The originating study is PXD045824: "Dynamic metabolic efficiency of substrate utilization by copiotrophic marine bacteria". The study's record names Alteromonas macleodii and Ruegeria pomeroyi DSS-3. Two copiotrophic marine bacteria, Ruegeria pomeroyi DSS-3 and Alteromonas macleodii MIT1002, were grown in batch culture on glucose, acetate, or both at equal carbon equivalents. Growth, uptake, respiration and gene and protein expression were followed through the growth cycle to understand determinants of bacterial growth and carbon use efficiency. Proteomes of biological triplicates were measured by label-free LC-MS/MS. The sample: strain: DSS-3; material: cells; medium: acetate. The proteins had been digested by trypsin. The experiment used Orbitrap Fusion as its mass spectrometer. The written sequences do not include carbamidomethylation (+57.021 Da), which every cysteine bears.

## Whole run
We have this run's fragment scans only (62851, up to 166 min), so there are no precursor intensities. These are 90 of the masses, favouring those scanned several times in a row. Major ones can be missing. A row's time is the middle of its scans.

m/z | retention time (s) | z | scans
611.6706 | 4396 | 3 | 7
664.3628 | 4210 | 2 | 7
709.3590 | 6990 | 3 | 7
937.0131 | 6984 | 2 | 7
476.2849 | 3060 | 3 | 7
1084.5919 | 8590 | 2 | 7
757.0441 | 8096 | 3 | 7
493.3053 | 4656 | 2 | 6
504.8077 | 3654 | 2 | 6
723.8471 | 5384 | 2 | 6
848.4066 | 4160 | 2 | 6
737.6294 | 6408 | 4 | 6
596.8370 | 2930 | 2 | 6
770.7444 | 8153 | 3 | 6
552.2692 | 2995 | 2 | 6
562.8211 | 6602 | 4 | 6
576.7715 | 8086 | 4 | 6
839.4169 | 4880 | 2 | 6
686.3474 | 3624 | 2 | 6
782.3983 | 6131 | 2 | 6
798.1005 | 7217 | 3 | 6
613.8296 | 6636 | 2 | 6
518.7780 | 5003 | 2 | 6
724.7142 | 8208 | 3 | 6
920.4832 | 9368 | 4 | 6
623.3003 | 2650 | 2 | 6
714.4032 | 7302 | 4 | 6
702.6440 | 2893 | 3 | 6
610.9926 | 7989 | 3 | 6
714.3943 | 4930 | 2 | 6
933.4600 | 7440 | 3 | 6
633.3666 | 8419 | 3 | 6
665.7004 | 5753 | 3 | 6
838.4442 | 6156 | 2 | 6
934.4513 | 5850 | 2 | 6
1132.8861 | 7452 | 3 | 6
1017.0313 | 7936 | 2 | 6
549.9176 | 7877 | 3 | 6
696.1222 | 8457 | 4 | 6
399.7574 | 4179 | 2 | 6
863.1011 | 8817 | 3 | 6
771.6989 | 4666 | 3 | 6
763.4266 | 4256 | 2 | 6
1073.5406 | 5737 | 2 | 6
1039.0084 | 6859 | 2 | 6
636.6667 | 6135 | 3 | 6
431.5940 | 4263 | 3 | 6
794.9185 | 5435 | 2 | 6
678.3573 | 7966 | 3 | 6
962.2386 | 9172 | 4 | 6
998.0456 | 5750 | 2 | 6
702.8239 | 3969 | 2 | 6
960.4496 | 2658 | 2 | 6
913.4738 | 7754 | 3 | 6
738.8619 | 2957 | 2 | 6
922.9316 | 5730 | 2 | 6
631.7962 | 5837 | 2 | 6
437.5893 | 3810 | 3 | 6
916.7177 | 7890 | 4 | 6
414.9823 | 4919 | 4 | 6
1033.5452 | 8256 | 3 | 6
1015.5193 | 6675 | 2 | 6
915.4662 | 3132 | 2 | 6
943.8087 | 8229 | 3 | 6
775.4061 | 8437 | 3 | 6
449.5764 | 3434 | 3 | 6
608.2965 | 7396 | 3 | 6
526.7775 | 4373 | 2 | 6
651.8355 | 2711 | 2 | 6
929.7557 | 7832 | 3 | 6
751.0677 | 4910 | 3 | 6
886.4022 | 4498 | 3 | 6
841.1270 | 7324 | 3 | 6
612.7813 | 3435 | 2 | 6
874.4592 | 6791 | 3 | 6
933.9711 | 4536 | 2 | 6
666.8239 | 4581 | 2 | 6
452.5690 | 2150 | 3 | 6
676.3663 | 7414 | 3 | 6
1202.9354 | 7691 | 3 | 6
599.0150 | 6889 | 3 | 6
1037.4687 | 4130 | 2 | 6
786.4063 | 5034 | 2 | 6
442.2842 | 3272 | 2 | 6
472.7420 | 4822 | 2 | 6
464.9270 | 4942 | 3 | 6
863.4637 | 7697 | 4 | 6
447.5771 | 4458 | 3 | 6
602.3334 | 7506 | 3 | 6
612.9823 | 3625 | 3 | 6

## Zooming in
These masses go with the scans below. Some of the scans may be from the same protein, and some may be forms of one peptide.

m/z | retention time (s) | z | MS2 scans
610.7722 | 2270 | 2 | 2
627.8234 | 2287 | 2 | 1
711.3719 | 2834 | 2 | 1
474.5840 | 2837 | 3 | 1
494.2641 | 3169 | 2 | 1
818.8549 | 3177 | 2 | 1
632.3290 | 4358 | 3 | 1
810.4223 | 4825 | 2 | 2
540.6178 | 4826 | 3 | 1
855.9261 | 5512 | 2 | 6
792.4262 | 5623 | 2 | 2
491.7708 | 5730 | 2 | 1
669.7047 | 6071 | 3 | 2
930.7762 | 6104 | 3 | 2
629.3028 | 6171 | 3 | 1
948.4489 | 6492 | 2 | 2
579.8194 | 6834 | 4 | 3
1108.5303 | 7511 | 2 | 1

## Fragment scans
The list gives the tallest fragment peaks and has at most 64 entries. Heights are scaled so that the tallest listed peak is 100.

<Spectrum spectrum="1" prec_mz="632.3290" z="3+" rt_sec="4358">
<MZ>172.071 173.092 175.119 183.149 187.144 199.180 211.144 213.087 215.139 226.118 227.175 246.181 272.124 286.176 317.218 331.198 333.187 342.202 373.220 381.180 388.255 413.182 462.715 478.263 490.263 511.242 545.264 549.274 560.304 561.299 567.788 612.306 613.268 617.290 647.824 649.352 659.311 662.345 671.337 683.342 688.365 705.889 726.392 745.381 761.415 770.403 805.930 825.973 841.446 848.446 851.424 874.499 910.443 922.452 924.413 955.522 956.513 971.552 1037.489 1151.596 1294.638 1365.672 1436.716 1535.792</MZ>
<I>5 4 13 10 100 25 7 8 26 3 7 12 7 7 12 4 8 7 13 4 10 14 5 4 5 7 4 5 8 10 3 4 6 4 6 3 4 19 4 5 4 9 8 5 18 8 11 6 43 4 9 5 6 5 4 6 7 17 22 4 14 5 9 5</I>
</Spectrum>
Best match: M(ox)KEAHPDVPIVTASLDR - secure
From: Uracil phosphoribosyltransferase (upp, Q5LPC2)
Peak assignments: 175.119 = y1; 413.182 = b7^2+; 462.715 = b8^2+; 490.263 = y4; 511.242 = b9^2+; 549.274 = b5-CH4SO; 561.299 = y5; 567.788 = b10^2+; 662.345 = y6; 761.415 = y7; 874.499 = y8; 971.552 = y9
Apparently also in the isolation window: GNVDKIVLTPIKEDPTR, charge 3, m/z 632.36; its peaks: 172.071 = b2; 373.220 = y3; 617.290 = y5; 745.381 = y6; 955.522 = y8

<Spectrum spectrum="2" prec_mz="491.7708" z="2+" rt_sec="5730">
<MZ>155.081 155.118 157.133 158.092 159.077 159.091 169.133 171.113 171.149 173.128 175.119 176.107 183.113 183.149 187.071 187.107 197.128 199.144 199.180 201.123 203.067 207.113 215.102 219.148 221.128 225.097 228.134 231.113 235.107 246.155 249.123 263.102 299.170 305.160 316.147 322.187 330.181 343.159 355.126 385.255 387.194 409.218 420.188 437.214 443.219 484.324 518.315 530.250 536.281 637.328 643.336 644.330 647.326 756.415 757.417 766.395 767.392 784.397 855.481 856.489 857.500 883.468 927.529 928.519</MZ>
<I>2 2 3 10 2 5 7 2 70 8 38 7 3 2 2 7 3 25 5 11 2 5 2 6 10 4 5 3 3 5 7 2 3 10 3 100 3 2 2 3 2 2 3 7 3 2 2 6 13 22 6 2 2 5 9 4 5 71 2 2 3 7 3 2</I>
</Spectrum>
Best match: VVFTVDFR - secure
From: Amidase, hydantoinase/carbamoylase family (SPO1781, Q5LSI7)
Peak assignments: 158.092 = y1-NH3; 171.149 = a2; 175.119 = y1; 187.107 = internal-VD-CO; 199.144 = b2; 215.102 = internal-VD; 221.128 = internal-FT-CO; 231.113 = internal-FT-H2O; 235.107 = internal-DF-CO; 249.123 = internal-FT; 263.102 = internal-DF; 305.160 = y2-NH3; 322.187 = y2; 420.188 = y3-NH3; 437.214 = y3; 536.281 = y4; 637.328 = y5; 766.395 = y6-H2O; 784.397 = y6; 883.468 = y7
Apparently also in the isolation window: LSDVQAVIISHMR, charge 3, m/z 490.27; its peaks: 201.123 = b2; 316.147 = b3; 443.219 = y3; 530.250 = y4; 643.336 = y5; 756.415 = y6; 855.481 = y7

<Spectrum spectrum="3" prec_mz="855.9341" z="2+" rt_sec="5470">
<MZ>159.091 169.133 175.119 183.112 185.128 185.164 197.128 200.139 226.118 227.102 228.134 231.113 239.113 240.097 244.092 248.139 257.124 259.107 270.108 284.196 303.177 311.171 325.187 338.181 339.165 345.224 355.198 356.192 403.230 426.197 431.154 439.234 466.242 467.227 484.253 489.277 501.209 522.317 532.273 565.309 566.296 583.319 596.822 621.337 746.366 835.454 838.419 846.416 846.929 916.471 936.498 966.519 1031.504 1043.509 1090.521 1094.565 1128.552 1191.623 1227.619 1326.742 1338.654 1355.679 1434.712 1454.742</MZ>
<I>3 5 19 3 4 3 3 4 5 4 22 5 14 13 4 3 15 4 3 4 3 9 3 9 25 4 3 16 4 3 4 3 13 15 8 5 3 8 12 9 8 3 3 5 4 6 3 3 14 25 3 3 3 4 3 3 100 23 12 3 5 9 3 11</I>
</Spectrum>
Best match: QQVQVPDGLVDEVER - secure
From: YlxR domain-containing protein (SPO0062, Q5LWL3)
Peak assignments: 169.133 = internal-VP-CO; 175.119 = y1; 197.128 = internal-VP; 200.139 = internal-QV-CO; 228.134 = internal-QV; 239.113 = b2-H2O; 240.097 = b2-NH3; 257.124 = b2; 270.108 = internal-PDG; 325.187 = internal-QVP; 338.181 = b3-H2O; 339.165 = b3-NH3; 356.192 = b3; 403.230 = y3; 466.242 = b4-H2O; 467.227 = b4-NH3; 484.253 = b4; 532.273 = y4; 565.309 = b5-H2O; 566.296 = b5-NH3; 583.319 = b5; 746.366 = y6; 846.929 = precursor-H2O^2+; 916.471 = y8; 1031.504 = y9; 1128.552 = y10; 1227.619 = y11; 1338.654 = y12-NH3; 1355.679 = y12; 1454.742 = y13

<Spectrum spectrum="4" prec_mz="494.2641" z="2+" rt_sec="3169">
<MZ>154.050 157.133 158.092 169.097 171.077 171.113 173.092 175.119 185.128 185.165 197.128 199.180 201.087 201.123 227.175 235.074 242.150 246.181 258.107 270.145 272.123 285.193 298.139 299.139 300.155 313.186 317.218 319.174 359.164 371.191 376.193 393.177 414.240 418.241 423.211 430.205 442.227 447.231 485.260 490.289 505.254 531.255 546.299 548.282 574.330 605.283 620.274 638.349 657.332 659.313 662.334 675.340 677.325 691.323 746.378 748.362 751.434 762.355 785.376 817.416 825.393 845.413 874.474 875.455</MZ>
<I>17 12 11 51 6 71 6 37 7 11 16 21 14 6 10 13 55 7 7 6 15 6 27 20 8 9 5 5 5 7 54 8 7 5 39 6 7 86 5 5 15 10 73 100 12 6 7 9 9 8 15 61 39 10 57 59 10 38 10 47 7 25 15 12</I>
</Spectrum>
Best match: GLAAEVAGSGR - secure
From: S4 domain protein (SPO1418, Q5LTJ6)
Peak assignments: 157.133 = internal-LA-CO; 158.092 = y1-NH3; 171.113 = b2; 173.092 = internal-AE-CO; 175.119 = y1; 185.128 = internal-LA; 201.087 = internal-AE; 242.150 = b3; 272.123 = internal-AAE; 285.193 = a4; 300.155 = internal-AEV; 313.186 = b4; 319.174 = y3; 359.164 = y4-NH3; 371.191 = internal-AAEV; 376.193 = y4; 430.205 = y5-NH3; 442.227 = b5; 447.231 = y5; 485.260 = precursor-H2O^2+; 546.299 = y6; 657.332 = y7-H2O; 675.340 = y7; 746.378 = y8; 817.416 = y9

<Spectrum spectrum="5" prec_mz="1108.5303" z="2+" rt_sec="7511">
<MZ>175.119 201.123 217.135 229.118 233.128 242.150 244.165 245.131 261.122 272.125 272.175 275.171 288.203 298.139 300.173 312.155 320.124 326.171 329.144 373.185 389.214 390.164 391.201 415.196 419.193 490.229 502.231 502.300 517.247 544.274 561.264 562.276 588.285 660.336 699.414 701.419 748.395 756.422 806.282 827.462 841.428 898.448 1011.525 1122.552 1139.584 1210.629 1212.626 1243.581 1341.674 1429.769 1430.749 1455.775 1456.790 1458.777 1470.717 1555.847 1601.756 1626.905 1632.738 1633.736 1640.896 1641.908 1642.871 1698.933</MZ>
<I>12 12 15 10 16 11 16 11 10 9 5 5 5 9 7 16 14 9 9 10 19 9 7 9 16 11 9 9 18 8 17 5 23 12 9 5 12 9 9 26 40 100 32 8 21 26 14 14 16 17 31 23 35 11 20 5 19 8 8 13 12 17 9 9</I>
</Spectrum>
Best match: LWDSLMEMAQIGPGVAGGNNR - secure
From: Amidase, hydantoinase/carbamoylase family (SPO1781, Q5LSI7)
Peak assignments: 175.119 = y1; 272.175 = a2; 300.173 = b2; 415.196 = b3; 502.231 = b4; 517.247 = y5; 588.285 = y6; 841.428 = y9; 898.448 = y10; 1011.525 = y11; 1122.552 = y12-NH3; 1139.584 = y12; 1210.629 = y13; 1341.674 = y14; 1470.717 = y15; 1601.756 = y16

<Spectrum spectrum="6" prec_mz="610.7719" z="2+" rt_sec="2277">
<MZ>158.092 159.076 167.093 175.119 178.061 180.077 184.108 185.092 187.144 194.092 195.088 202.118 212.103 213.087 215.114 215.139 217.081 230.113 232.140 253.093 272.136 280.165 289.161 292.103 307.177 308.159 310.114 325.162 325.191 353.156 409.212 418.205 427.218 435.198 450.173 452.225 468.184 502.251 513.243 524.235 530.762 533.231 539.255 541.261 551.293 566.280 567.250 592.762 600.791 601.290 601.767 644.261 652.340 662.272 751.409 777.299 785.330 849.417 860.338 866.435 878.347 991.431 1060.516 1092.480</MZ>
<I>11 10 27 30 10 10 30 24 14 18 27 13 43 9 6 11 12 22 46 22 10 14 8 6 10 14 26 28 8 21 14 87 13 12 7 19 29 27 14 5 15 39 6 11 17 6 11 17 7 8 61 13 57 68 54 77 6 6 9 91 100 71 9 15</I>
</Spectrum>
Best match: QTLTDEDGEGR - secure
From: Amidase, hydantoinase/carbamoylase family (SPO1781, Q5LSI7)
Peak assignments: 158.092 = y1-NH3; 175.119 = y1; 187.144 = internal-TL-CO; 202.118 = a2; 212.103 = b2-H2O; 213.087 = b2-NH3; 215.114 = y2-NH3; 215.139 = internal-TL; 217.081 = internal-TD; 230.113 = b2; 232.140 = y2; 418.205 = y4; 427.218 = b4-NH3; 533.231 = y5; 541.261 = b5-H2O; 601.767 = precursor-H2O^2+; 644.261 = y6-H2O; 662.272 = y6; 777.299 = y7; 785.330 = b7-H2O; 860.338 = y8-H2O; 878.347 = y8; 991.431 = y9; 1092.480 = y10
Apparently also in the isolation window: SAGHDVTVYNR, charge 2, m/z 609.80; its peaks: 159.076 = b2; 289.161 = y2; 353.156 = b4; 452.225 = y3; 468.184 = b5; 551.293 = y4; 567.250 = b6; 652.340 = y5; 751.409 = y6; 866.435 = y7; 1060.516 = y9

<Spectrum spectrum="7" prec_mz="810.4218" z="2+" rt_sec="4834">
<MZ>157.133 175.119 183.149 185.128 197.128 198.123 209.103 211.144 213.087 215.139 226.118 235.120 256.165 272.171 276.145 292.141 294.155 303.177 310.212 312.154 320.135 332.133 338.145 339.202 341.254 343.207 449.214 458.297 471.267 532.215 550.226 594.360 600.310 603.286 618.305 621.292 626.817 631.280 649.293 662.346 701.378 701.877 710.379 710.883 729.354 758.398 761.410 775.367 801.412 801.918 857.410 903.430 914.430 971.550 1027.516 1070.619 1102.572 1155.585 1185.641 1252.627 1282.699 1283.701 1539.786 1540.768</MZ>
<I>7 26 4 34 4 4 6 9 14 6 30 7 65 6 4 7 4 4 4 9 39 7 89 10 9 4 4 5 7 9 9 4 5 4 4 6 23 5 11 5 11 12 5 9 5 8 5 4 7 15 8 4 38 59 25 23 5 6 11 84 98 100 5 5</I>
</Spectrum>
Compared with scan 1, this peptide measures about 275.14 Da lighter. Recurring here: that scan's y1, y6, y7 and y9.
Best match: EAHPDVPIVTASLDR - secure
From: Uracil phosphoribosyltransferase (upp, Q5LPC2)
Peak assignments: 175.119 = y1; 183.149 = internal-PI-CO; 197.128 = internal-VP; 209.103 = internal-AH; 211.144 = internal-PI; 213.087 = internal-PD; 235.120 = internal-HP; 310.212 = internal-VPI; 312.154 = internal-PDV; 320.135 = b3-H2O; 338.145 = b3; 449.214 = internal-HPDV; 532.215 = b5-H2O; 550.226 = b5; 600.310 = b12-H2O^2+; 631.280 = b6-H2O; 649.293 = b6; 662.346 = y6; 701.378 = y13-H2O^2+; 701.877 = y13-H2O^2+ M+1; 710.379 = y13^2+; 761.410 = y7; 801.412 = precursor-H2O^2+; 971.550 = y9; 1070.619 = y10; 1185.641 = y11; 1282.699 = y12; 1283.701 = y12 M+1
Apparently also in the isolation window: IAALPQIGGAEEGAAPR, charge 2, m/z 810.94; its peaks: 185.128 = b2; 256.165 = b3; 272.171 = y2; 343.207 = y3; 471.267 = y5; 594.360 = b6; 729.354 = y7; 857.410 = y9; 914.430 = y10; 1027.516 = y11; 1252.627 = y13

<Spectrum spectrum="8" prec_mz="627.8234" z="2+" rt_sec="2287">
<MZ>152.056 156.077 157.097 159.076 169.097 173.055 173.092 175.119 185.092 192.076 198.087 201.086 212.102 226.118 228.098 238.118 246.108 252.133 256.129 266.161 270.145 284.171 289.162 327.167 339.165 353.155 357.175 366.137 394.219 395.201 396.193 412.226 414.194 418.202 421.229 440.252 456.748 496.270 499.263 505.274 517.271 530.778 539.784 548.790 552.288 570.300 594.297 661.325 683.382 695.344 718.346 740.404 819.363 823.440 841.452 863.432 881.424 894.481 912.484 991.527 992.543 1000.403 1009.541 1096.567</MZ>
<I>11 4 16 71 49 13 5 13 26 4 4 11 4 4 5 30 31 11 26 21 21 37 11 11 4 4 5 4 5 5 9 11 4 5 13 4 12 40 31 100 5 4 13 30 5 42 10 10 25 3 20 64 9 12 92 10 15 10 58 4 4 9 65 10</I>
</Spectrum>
Best match: unidentified
Several fragments fit a peptide of similar m/z: DGANQRQDDYGGSVENR, charge 3, m/z 627.61; its peaks: 173.055 = b2; 175.119 = y1; 289.162 = y2; 418.202 = y3; 517.271 = y4; 661.325 = y6; 718.346 = y7; 1000.403 = b9

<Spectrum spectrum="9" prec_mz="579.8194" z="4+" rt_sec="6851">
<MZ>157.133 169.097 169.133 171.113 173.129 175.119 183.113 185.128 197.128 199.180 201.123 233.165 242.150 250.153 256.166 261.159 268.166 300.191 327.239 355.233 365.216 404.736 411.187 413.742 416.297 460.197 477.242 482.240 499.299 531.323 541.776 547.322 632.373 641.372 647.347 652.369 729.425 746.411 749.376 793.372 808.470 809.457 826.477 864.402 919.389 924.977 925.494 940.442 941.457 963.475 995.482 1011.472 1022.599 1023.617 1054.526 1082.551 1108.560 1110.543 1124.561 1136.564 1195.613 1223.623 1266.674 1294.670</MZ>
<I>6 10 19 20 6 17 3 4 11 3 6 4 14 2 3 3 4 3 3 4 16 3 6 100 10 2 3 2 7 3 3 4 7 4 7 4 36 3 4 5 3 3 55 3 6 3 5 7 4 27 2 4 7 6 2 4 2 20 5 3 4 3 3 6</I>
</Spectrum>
Best match: no confident match

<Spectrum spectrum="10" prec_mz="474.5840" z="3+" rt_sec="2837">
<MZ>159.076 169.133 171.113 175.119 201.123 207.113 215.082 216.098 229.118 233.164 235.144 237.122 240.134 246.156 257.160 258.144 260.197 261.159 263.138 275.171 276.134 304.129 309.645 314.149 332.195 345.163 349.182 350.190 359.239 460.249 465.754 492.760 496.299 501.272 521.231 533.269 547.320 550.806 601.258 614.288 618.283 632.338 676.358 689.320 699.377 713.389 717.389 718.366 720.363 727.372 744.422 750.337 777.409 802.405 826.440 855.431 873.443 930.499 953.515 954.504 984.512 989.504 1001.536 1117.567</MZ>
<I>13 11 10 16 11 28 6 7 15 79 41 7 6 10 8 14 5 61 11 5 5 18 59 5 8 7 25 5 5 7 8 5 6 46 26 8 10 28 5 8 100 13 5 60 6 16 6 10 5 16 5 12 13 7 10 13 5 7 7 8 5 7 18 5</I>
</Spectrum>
Best match: GTYVAADREALQK - secure
From: YlxR domain-containing protein (SPO0062, Q5LWL3)
Peak assignments: 159.076 = b2; 257.160 = y2-H2O; 258.144 = y2-NH3; 275.171 = y2; 304.129 = b3-H2O; 465.754 = y8^2+; 492.760 = y9-NH3^2+; 501.272 = y9^2+; 550.806 = y10^2+; 632.338 = y11^2+; 930.499 = y8; 984.512 = y9-NH3; 1001.536 = y9
Apparently also in the isolation window: FLAPGDSSR, charge 2, m/z 475.24; its peaks: 175.119 = y1; 261.159 = b2; 332.195 = b3; 349.182 = y3; 521.231 = y5; 618.283 = y6; 689.320 = y7; 802.405 = y8

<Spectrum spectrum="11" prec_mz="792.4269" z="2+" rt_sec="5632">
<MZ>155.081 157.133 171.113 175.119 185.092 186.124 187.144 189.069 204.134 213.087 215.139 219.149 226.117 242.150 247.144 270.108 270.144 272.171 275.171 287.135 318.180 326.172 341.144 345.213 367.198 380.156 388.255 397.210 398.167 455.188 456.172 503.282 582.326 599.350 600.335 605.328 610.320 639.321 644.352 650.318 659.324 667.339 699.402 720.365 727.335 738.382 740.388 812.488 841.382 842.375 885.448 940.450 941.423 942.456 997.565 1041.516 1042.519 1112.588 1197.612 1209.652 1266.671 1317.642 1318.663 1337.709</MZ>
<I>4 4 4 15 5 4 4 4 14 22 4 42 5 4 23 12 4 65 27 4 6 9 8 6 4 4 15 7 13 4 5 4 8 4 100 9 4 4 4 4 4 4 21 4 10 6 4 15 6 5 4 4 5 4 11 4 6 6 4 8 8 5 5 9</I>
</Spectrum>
Best match: FVAGPDGQLVPDIAGK - secure
From: YlxR domain-containing protein (SPO0062, Q5LWL3)
Peak assignments: 155.081 = internal-GP; 171.113 = internal-VA; 185.092 = internal-PD-CO; 186.124 = y2-H2O; 204.134 = y2; 213.087 = internal-PD; 219.149 = a2; 226.117 = internal-AGP; 242.150 = internal-QL; 247.144 = b2; 270.108 = internal-GPD; 275.171 = y3; 318.180 = b3; 326.172 = internal-PDI; 341.144 = internal-AGPD; 388.255 = y4; 397.210 = internal-PDIA; 398.167 = internal-PDGQ; 503.282 = y5; 582.326 = y6-H2O; 600.335 = y6; 605.328 = y12^2+; 610.320 = internal-PDGQLV; 699.402 = y7; 812.488 = y8; 885.448 = b9; 997.565 = y10; 1112.588 = y11; 1209.652 = y12; 1266.671 = y13; 1337.709 = y14

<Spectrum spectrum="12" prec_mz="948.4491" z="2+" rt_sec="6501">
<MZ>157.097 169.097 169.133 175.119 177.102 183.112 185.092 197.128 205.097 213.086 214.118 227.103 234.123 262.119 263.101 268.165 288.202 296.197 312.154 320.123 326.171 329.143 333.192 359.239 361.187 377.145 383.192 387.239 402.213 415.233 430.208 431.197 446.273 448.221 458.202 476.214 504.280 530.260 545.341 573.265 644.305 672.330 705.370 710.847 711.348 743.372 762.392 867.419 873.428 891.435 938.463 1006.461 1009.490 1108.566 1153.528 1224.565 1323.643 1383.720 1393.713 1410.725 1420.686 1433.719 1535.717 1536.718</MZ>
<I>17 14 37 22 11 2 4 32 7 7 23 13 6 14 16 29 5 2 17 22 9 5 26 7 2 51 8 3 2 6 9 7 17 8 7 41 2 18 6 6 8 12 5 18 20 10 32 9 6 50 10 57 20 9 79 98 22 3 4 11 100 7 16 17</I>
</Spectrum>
Best match: VGGFDPVAFDEGCVSAIR - secure
From: Amidase, hydantoinase/carbamoylase family (SPO1781, Q5LSI7)
Peak assignments: 157.097 = b2; 169.133 = internal-PV-CO; 175.119 = y1; 177.102 = internal-GF-CO; 185.092 = internal-DP-CO; 197.128 = internal-PV; 205.097 = internal-GF; 213.086 = internal-DP; 214.118 = b3; 262.119 = internal-GGF; 263.101 = internal-FD; 268.165 = internal-PVA; 288.202 = y2; 312.154 = internal-DPV; 320.123 = internal-GFD; 333.192 = a4; 359.239 = y3; 361.187 = b4; 377.145 = internal-GGFD; 383.192 = internal-DPVA; 415.233 = internal-PVAF; 446.273 = y4; 448.221 = a5; 458.202 = b5-H2O; 476.214 = b5; 530.260 = internal-PVAFD; 545.341 = y5; 573.265 = b6; 672.330 = b7; 705.370 = y6; 710.847 = y13^2+; 711.348 = y13^2+ M+1; 743.372 = b8; 762.392 = y7; 873.428 = y8-H2O; 891.435 = y8; 1006.461 = y9; 1153.528 = y10; 1224.565 = y11; 1323.643 = y12; 1420.686 = y13; 1535.717 = y14; 1536.718 = y14 M+1

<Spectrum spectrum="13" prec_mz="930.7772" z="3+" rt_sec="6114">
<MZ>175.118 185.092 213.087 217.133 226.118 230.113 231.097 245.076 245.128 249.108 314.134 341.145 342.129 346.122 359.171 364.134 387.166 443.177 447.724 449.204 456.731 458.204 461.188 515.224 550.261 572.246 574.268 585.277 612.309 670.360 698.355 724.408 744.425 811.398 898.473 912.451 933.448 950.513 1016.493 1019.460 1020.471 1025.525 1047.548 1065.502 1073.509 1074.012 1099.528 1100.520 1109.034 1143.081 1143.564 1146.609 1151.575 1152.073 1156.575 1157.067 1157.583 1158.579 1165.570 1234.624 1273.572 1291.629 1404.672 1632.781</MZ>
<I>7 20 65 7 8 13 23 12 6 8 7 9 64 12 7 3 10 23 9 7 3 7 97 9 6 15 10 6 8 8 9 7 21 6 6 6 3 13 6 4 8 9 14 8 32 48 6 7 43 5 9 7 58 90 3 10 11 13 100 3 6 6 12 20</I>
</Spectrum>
Best match: RGPATEAQTLYTDLDAGRNDALPDET - probable
From: S4 domain protein (SPO1418, Q5LTJ6)
Peak assignments: 185.092 = internal-PD-CO; 213.087 = internal-PD; 226.118 = internal-GPA; 230.113 = internal-QT; 231.097 = y2-H2O; 245.076 = internal-DE; 249.108 = y2; 342.129 = internal-PDE; 346.122 = y3-H2O; 364.134 = y3; 443.177 = y4-H2O; 447.724 = b9-H2O^2+; 456.731 = b9^2+; 461.188 = y4; 574.268 = y5; 612.309 = b6; 811.398 = b8; 912.451 = b9; 1025.525 = b10; 1073.509 = b20^2+; 1074.012 = b20^2+ M+1; 1100.520 = b21-NH3^2+; 1109.034 = b21^2+; 1156.575 = b22-H2O^2+; 1157.067 = b22-NH3^2+; 1165.570 = b22^2+; 1273.572 = y12; 1404.672 = b13; 1632.781 = b15

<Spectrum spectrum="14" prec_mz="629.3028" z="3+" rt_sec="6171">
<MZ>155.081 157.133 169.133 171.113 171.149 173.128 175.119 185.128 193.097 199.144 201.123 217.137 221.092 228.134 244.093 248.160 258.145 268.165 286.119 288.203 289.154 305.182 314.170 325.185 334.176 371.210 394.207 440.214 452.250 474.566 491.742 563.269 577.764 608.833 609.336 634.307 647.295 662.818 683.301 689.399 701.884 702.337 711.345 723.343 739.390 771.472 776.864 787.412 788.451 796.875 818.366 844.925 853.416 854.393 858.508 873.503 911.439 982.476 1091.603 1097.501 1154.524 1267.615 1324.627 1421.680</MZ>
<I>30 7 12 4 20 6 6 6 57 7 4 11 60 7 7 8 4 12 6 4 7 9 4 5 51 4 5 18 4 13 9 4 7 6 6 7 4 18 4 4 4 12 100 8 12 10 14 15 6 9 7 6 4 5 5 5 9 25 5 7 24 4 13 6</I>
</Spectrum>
Best match: GYIMPGLGDAGDRMFGTK - secure
From: Uracil phosphoribosyltransferase (upp, Q5LPC2)
Peak assignments: 155.081 = internal-PG; 171.113 = internal-GL; 193.097 = a2; 221.092 = b2; 228.134 = internal-GLG; 244.093 = internal-GDA; 248.160 = y2; 268.165 = internal-PGL; 286.119 = internal-MPG; 305.182 = y3; 325.185 = internal-PGLG; 334.176 = b3; 440.214 = internal-PGLGD; 452.250 = y4; 491.742 = y9^2+; 577.764 = y11^2+; 634.307 = y12^2+; 662.818 = y13^2+; 702.337 = y14-H2O^2+; 711.345 = y14^2+; 739.390 = y6; 776.864 = y15^2+; 911.439 = y8; 982.476 = y9; 1097.501 = y10; 1154.524 = y11; 1267.615 = y12; 1324.627 = y13; 1421.680 = y14

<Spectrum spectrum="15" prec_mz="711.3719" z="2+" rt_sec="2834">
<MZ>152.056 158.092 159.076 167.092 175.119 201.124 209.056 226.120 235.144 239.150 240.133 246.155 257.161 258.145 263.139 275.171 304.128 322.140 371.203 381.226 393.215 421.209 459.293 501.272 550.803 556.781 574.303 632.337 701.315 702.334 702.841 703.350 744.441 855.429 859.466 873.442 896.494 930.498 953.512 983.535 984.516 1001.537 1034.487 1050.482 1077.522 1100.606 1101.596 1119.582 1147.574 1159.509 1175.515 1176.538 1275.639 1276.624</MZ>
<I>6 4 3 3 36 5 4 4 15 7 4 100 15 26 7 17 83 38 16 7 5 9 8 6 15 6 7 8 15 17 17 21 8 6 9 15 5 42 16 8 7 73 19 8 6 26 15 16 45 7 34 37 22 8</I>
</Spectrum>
Same neutral mass as scan 10, at another charge and at about the same time. The peaks in common include that scan's b2, y2, y8, y9, y9^2+, y10^2+ and y11^2+.
Best match: GTYVAADREALQK - secure
From: YlxR domain-containing protein (SPO0062, Q5LWL3)
Peak assignments: 159.076 = b2; 235.144 = internal-YV-CO; 257.161 = y2-H2O; 258.145 = y2-NH3; 263.139 = internal-YV; 275.171 = y2; 304.128 = b3-H2O; 322.140 = b3; 393.215 = a4; 421.209 = b4; 459.293 = y4; 501.272 = y9^2+; 550.803 = y10^2+; 632.337 = y11^2+; 744.441 = y6; 859.466 = y7; 930.498 = y8; 983.535 = y9-H2O; 984.516 = y9-NH3; 1001.537 = y9; 1034.487 = b10; 1100.606 = y10; 1119.582 = a11; 1147.574 = b11; 1275.639 = b12

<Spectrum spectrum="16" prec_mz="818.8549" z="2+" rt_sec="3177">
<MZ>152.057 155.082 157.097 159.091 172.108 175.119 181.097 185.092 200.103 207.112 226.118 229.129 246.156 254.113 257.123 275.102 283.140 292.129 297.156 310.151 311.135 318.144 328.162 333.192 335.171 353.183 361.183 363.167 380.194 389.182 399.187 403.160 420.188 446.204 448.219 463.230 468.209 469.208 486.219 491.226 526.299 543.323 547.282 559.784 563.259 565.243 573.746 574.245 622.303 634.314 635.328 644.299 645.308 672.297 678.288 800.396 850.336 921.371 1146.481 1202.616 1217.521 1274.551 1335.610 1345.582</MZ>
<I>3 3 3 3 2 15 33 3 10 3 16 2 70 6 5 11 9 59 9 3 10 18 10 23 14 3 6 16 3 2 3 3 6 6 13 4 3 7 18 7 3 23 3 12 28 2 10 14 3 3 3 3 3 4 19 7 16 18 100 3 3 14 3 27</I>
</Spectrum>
Best match: YQAGAPQAGDDAMDAR - secure
From: Hydrolase, NUDIX family (SPO0294, Q5LX86)
Peak assignments: 172.108 = internal-QA-CO; 175.119 = y1; 200.103 = internal-QA; 226.118 = internal-PQ; 229.129 = y2-NH3; 246.156 = y2; 257.123 = internal-QAG; 275.102 = b2-NH3; 292.129 = b2; 297.156 = internal-APQ; 328.162 = internal-QAGA; 335.171 = a3; 361.183 = y3; 363.167 = b3; 403.160 = b4-NH3; 420.188 = b4; 463.230 = a5; 469.208 = internal-PQAGD; 491.226 = b5; 563.259 = y5; 573.746 = y11^2+; 574.245 = y11^2+ M+1; 678.288 = y6; 850.336 = y8; 921.371 = y9; 1146.481 = y11; 1217.521 = y12; 1274.551 = y13; 1345.582 = y14

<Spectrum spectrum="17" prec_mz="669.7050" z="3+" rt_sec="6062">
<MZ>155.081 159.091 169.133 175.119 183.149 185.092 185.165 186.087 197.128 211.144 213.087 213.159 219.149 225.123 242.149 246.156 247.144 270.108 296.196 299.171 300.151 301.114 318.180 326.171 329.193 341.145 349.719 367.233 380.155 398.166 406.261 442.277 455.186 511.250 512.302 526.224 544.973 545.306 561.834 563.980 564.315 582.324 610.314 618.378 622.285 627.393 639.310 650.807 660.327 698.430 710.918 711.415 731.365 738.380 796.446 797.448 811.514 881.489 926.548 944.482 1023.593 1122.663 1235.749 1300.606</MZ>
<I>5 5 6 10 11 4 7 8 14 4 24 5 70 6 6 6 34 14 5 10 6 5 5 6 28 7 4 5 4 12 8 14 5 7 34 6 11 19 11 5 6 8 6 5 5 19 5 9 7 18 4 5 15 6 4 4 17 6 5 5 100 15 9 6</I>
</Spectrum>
Against scan 11, the neutral mass is about 423.25 Da heavier. Recurring here: scan 11's b2 and b3. Moved by the same mass: scan 11's y2 to 627.393 (y6 here), y3 to 698.430 (y7 here), y4 to 811.514 (y8 here), y5 to 926.548 (y9 here), y6 to 1023.593 (y10 here).
Best match: FVAGPDGQLVPDIAGKLPGR - secure
From: YlxR domain-containing protein (SPO0062, Q5LWL3)
Peak assignments: 155.081 = internal-GP; 169.133 = internal-VP-CO; 175.119 = y1; 183.149 = internal-LP-CO; 185.092 = internal-PD-CO; 185.165 = internal-LV-CO; 186.087 = internal-GQ; 197.128 = internal-VP; 211.144 = internal-LP; 213.087 = internal-PD; 213.159 = internal-LV; 219.149 = a2; 242.149 = internal-QL; 247.144 = b2; 270.108 = internal-GPD; 299.171 = internal-GQL; 301.114 = internal-DGQ; 318.180 = b3; 326.171 = internal-PDI; 329.193 = y3; 341.145 = internal-AGPD; 349.719 = y7^2+; 398.166 = internal-PDGQ; 406.261 = y8^2+; 442.277 = y4; 511.250 = internal-PDGQL; 512.302 = y10^2+; 561.834 = y11^2+; 563.980 = y17^3+; 564.315 = y17^3+ M+1; 582.324 = internal-PDIAGK; 618.378 = y12^2+; 627.393 = y6; 698.430 = y7; 710.918 = y14^2+; 711.415 = y14^2+ M+1; 811.514 = y8; 926.548 = y9; 1023.593 = y10; 1122.663 = y11; 1235.749 = y12
Apparently also in the isolation window: ELGIPVVPGSDGGVADVAEAR, charge 3, m/z 670.02; its peaks: 246.156 = y2; 545.306 = y5; 660.327 = y6; 731.365 = y7; 944.482 = y10; 1300.606 = y14

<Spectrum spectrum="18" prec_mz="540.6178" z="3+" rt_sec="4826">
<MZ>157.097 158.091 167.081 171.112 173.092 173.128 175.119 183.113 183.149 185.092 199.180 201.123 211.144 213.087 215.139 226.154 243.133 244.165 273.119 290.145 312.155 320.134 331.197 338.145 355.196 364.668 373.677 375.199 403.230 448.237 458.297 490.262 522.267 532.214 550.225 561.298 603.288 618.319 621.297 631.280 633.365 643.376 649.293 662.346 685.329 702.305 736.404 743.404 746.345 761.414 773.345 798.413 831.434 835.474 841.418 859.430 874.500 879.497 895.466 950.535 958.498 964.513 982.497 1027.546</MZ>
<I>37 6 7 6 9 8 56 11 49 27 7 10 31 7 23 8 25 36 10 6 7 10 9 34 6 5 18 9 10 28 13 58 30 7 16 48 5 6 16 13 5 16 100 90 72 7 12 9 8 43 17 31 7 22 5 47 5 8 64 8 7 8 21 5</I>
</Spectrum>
The same neutral mass as scan 7, at another charge and at about the same time. The peaks in common include scan 7's b3, b5, b6, y1, y6 and y7.
Best match: EAHPDVPIVTASLDR - secure
From: Uracil phosphoribosyltransferase (upp, Q5LPC2)
Peak assignments: 158.091 = y1-NH3; 173.092 = a2; 173.128 = internal-VT-CO; 175.119 = y1; 183.113 = internal-VT-H2O; 183.149 = internal-PI-CO; 185.092 = internal-PD-CO; 201.123 = internal-VT; 211.144 = internal-PI; 213.087 = internal-PD; 273.119 = y2-NH3; 290.145 = y2; 312.155 = internal-PDV; 320.134 = b3-H2O; 338.145 = b3; 364.668 = b7-H2O^2+; 373.677 = b7^2+; 403.230 = y3; 490.262 = y4; 532.214 = b5-H2O; 550.225 = b5; 561.298 = y5; 621.297 = a6; 631.280 = b6-H2O; 649.293 = b6; 662.346 = y6; 743.404 = y7-H2O; 746.345 = b7; 761.414 = y7; 831.434 = a8; 841.418 = b8-H2O; 859.430 = b8; 874.500 = y8; 958.498 = b9

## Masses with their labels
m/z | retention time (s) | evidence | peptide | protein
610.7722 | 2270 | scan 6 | QTLTDEDGEGR | Amidase, hydantoinase/carbamoylase family (Q5LSI7)
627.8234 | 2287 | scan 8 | no label | -
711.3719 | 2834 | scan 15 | GTYVAADREALQK | YlxR domain-containing protein (Q5LWL3)
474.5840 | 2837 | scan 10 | GTYVAADREALQK | YlxR domain-containing protein (Q5LWL3)
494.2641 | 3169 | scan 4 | GLAAEVAGSGR | S4 domain protein (Q5LTJ6)
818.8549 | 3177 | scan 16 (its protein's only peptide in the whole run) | YQAGAPQAGDDAMDAR | Hydrolase, NUDIX family (Q5LX86) (rests on one peptide)
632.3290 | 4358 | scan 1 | M(ox)KEAHPDVPIVTASLDR | upp
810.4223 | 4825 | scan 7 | EAHPDVPIVTASLDR | upp
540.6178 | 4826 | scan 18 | EAHPDVPIVTASLDR | upp
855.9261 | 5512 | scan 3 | QQVQVPDGLVDEVER | YlxR domain-containing protein (Q5LWL3)
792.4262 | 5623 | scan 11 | FVAGPDGQLVPDIAGK | YlxR domain-containing protein (Q5LWL3)
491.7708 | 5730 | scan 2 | VVFTVDFR | Amidase, hydantoinase/carbamoylase family (Q5LSI7)
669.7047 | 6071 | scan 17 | FVAGPDGQLVPDIAGKLPGR | YlxR domain-containing protein (Q5LWL3)
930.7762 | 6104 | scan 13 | RGPATEAQTLYTDLDAGRNDALPDET | S4 domain protein (Q5LTJ6)
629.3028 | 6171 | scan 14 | GYIMPGLGDAGDRMFGTK | upp
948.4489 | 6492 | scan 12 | VGGFDPVAFDEGCVSAIR | Amidase, hydantoinase/carbamoylase family (Q5LSI7)
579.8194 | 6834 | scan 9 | no label | -
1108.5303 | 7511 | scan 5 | LWDSLMEMAQIGPGVAGGNNR | Amidase, hydantoinase/carbamoylase family (Q5LSI7)

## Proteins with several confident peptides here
- Scans 1, 7, 14 and 18: 3 peptides of Uracil phosphoribosyltransferase (upp, Q5LPC2). These scans cover residues 171-187 and 193-210 of its 210 residues.
- Scans 2, 5, 6 and 12: 4 peptides of Amidase, hydantoinase/carbamoylase family (SPO1781, Q5LSI7). These scans cover residues 15-46, 285-292 and 326-343 of its 416 residues.
- Scans 3, 10, 11, 15 and 17: 4 peptides of YlxR domain-containing protein (SPO0062, Q5LWL3). These scans cover residues 33-65 and 78-92 of its 207 residues.
- Scans 4 and 13: 2 peptides of S4 domain protein (SPO1418, Q5LTJ6). These scans cover residues 24-34 and 75-100 of its 100 residues.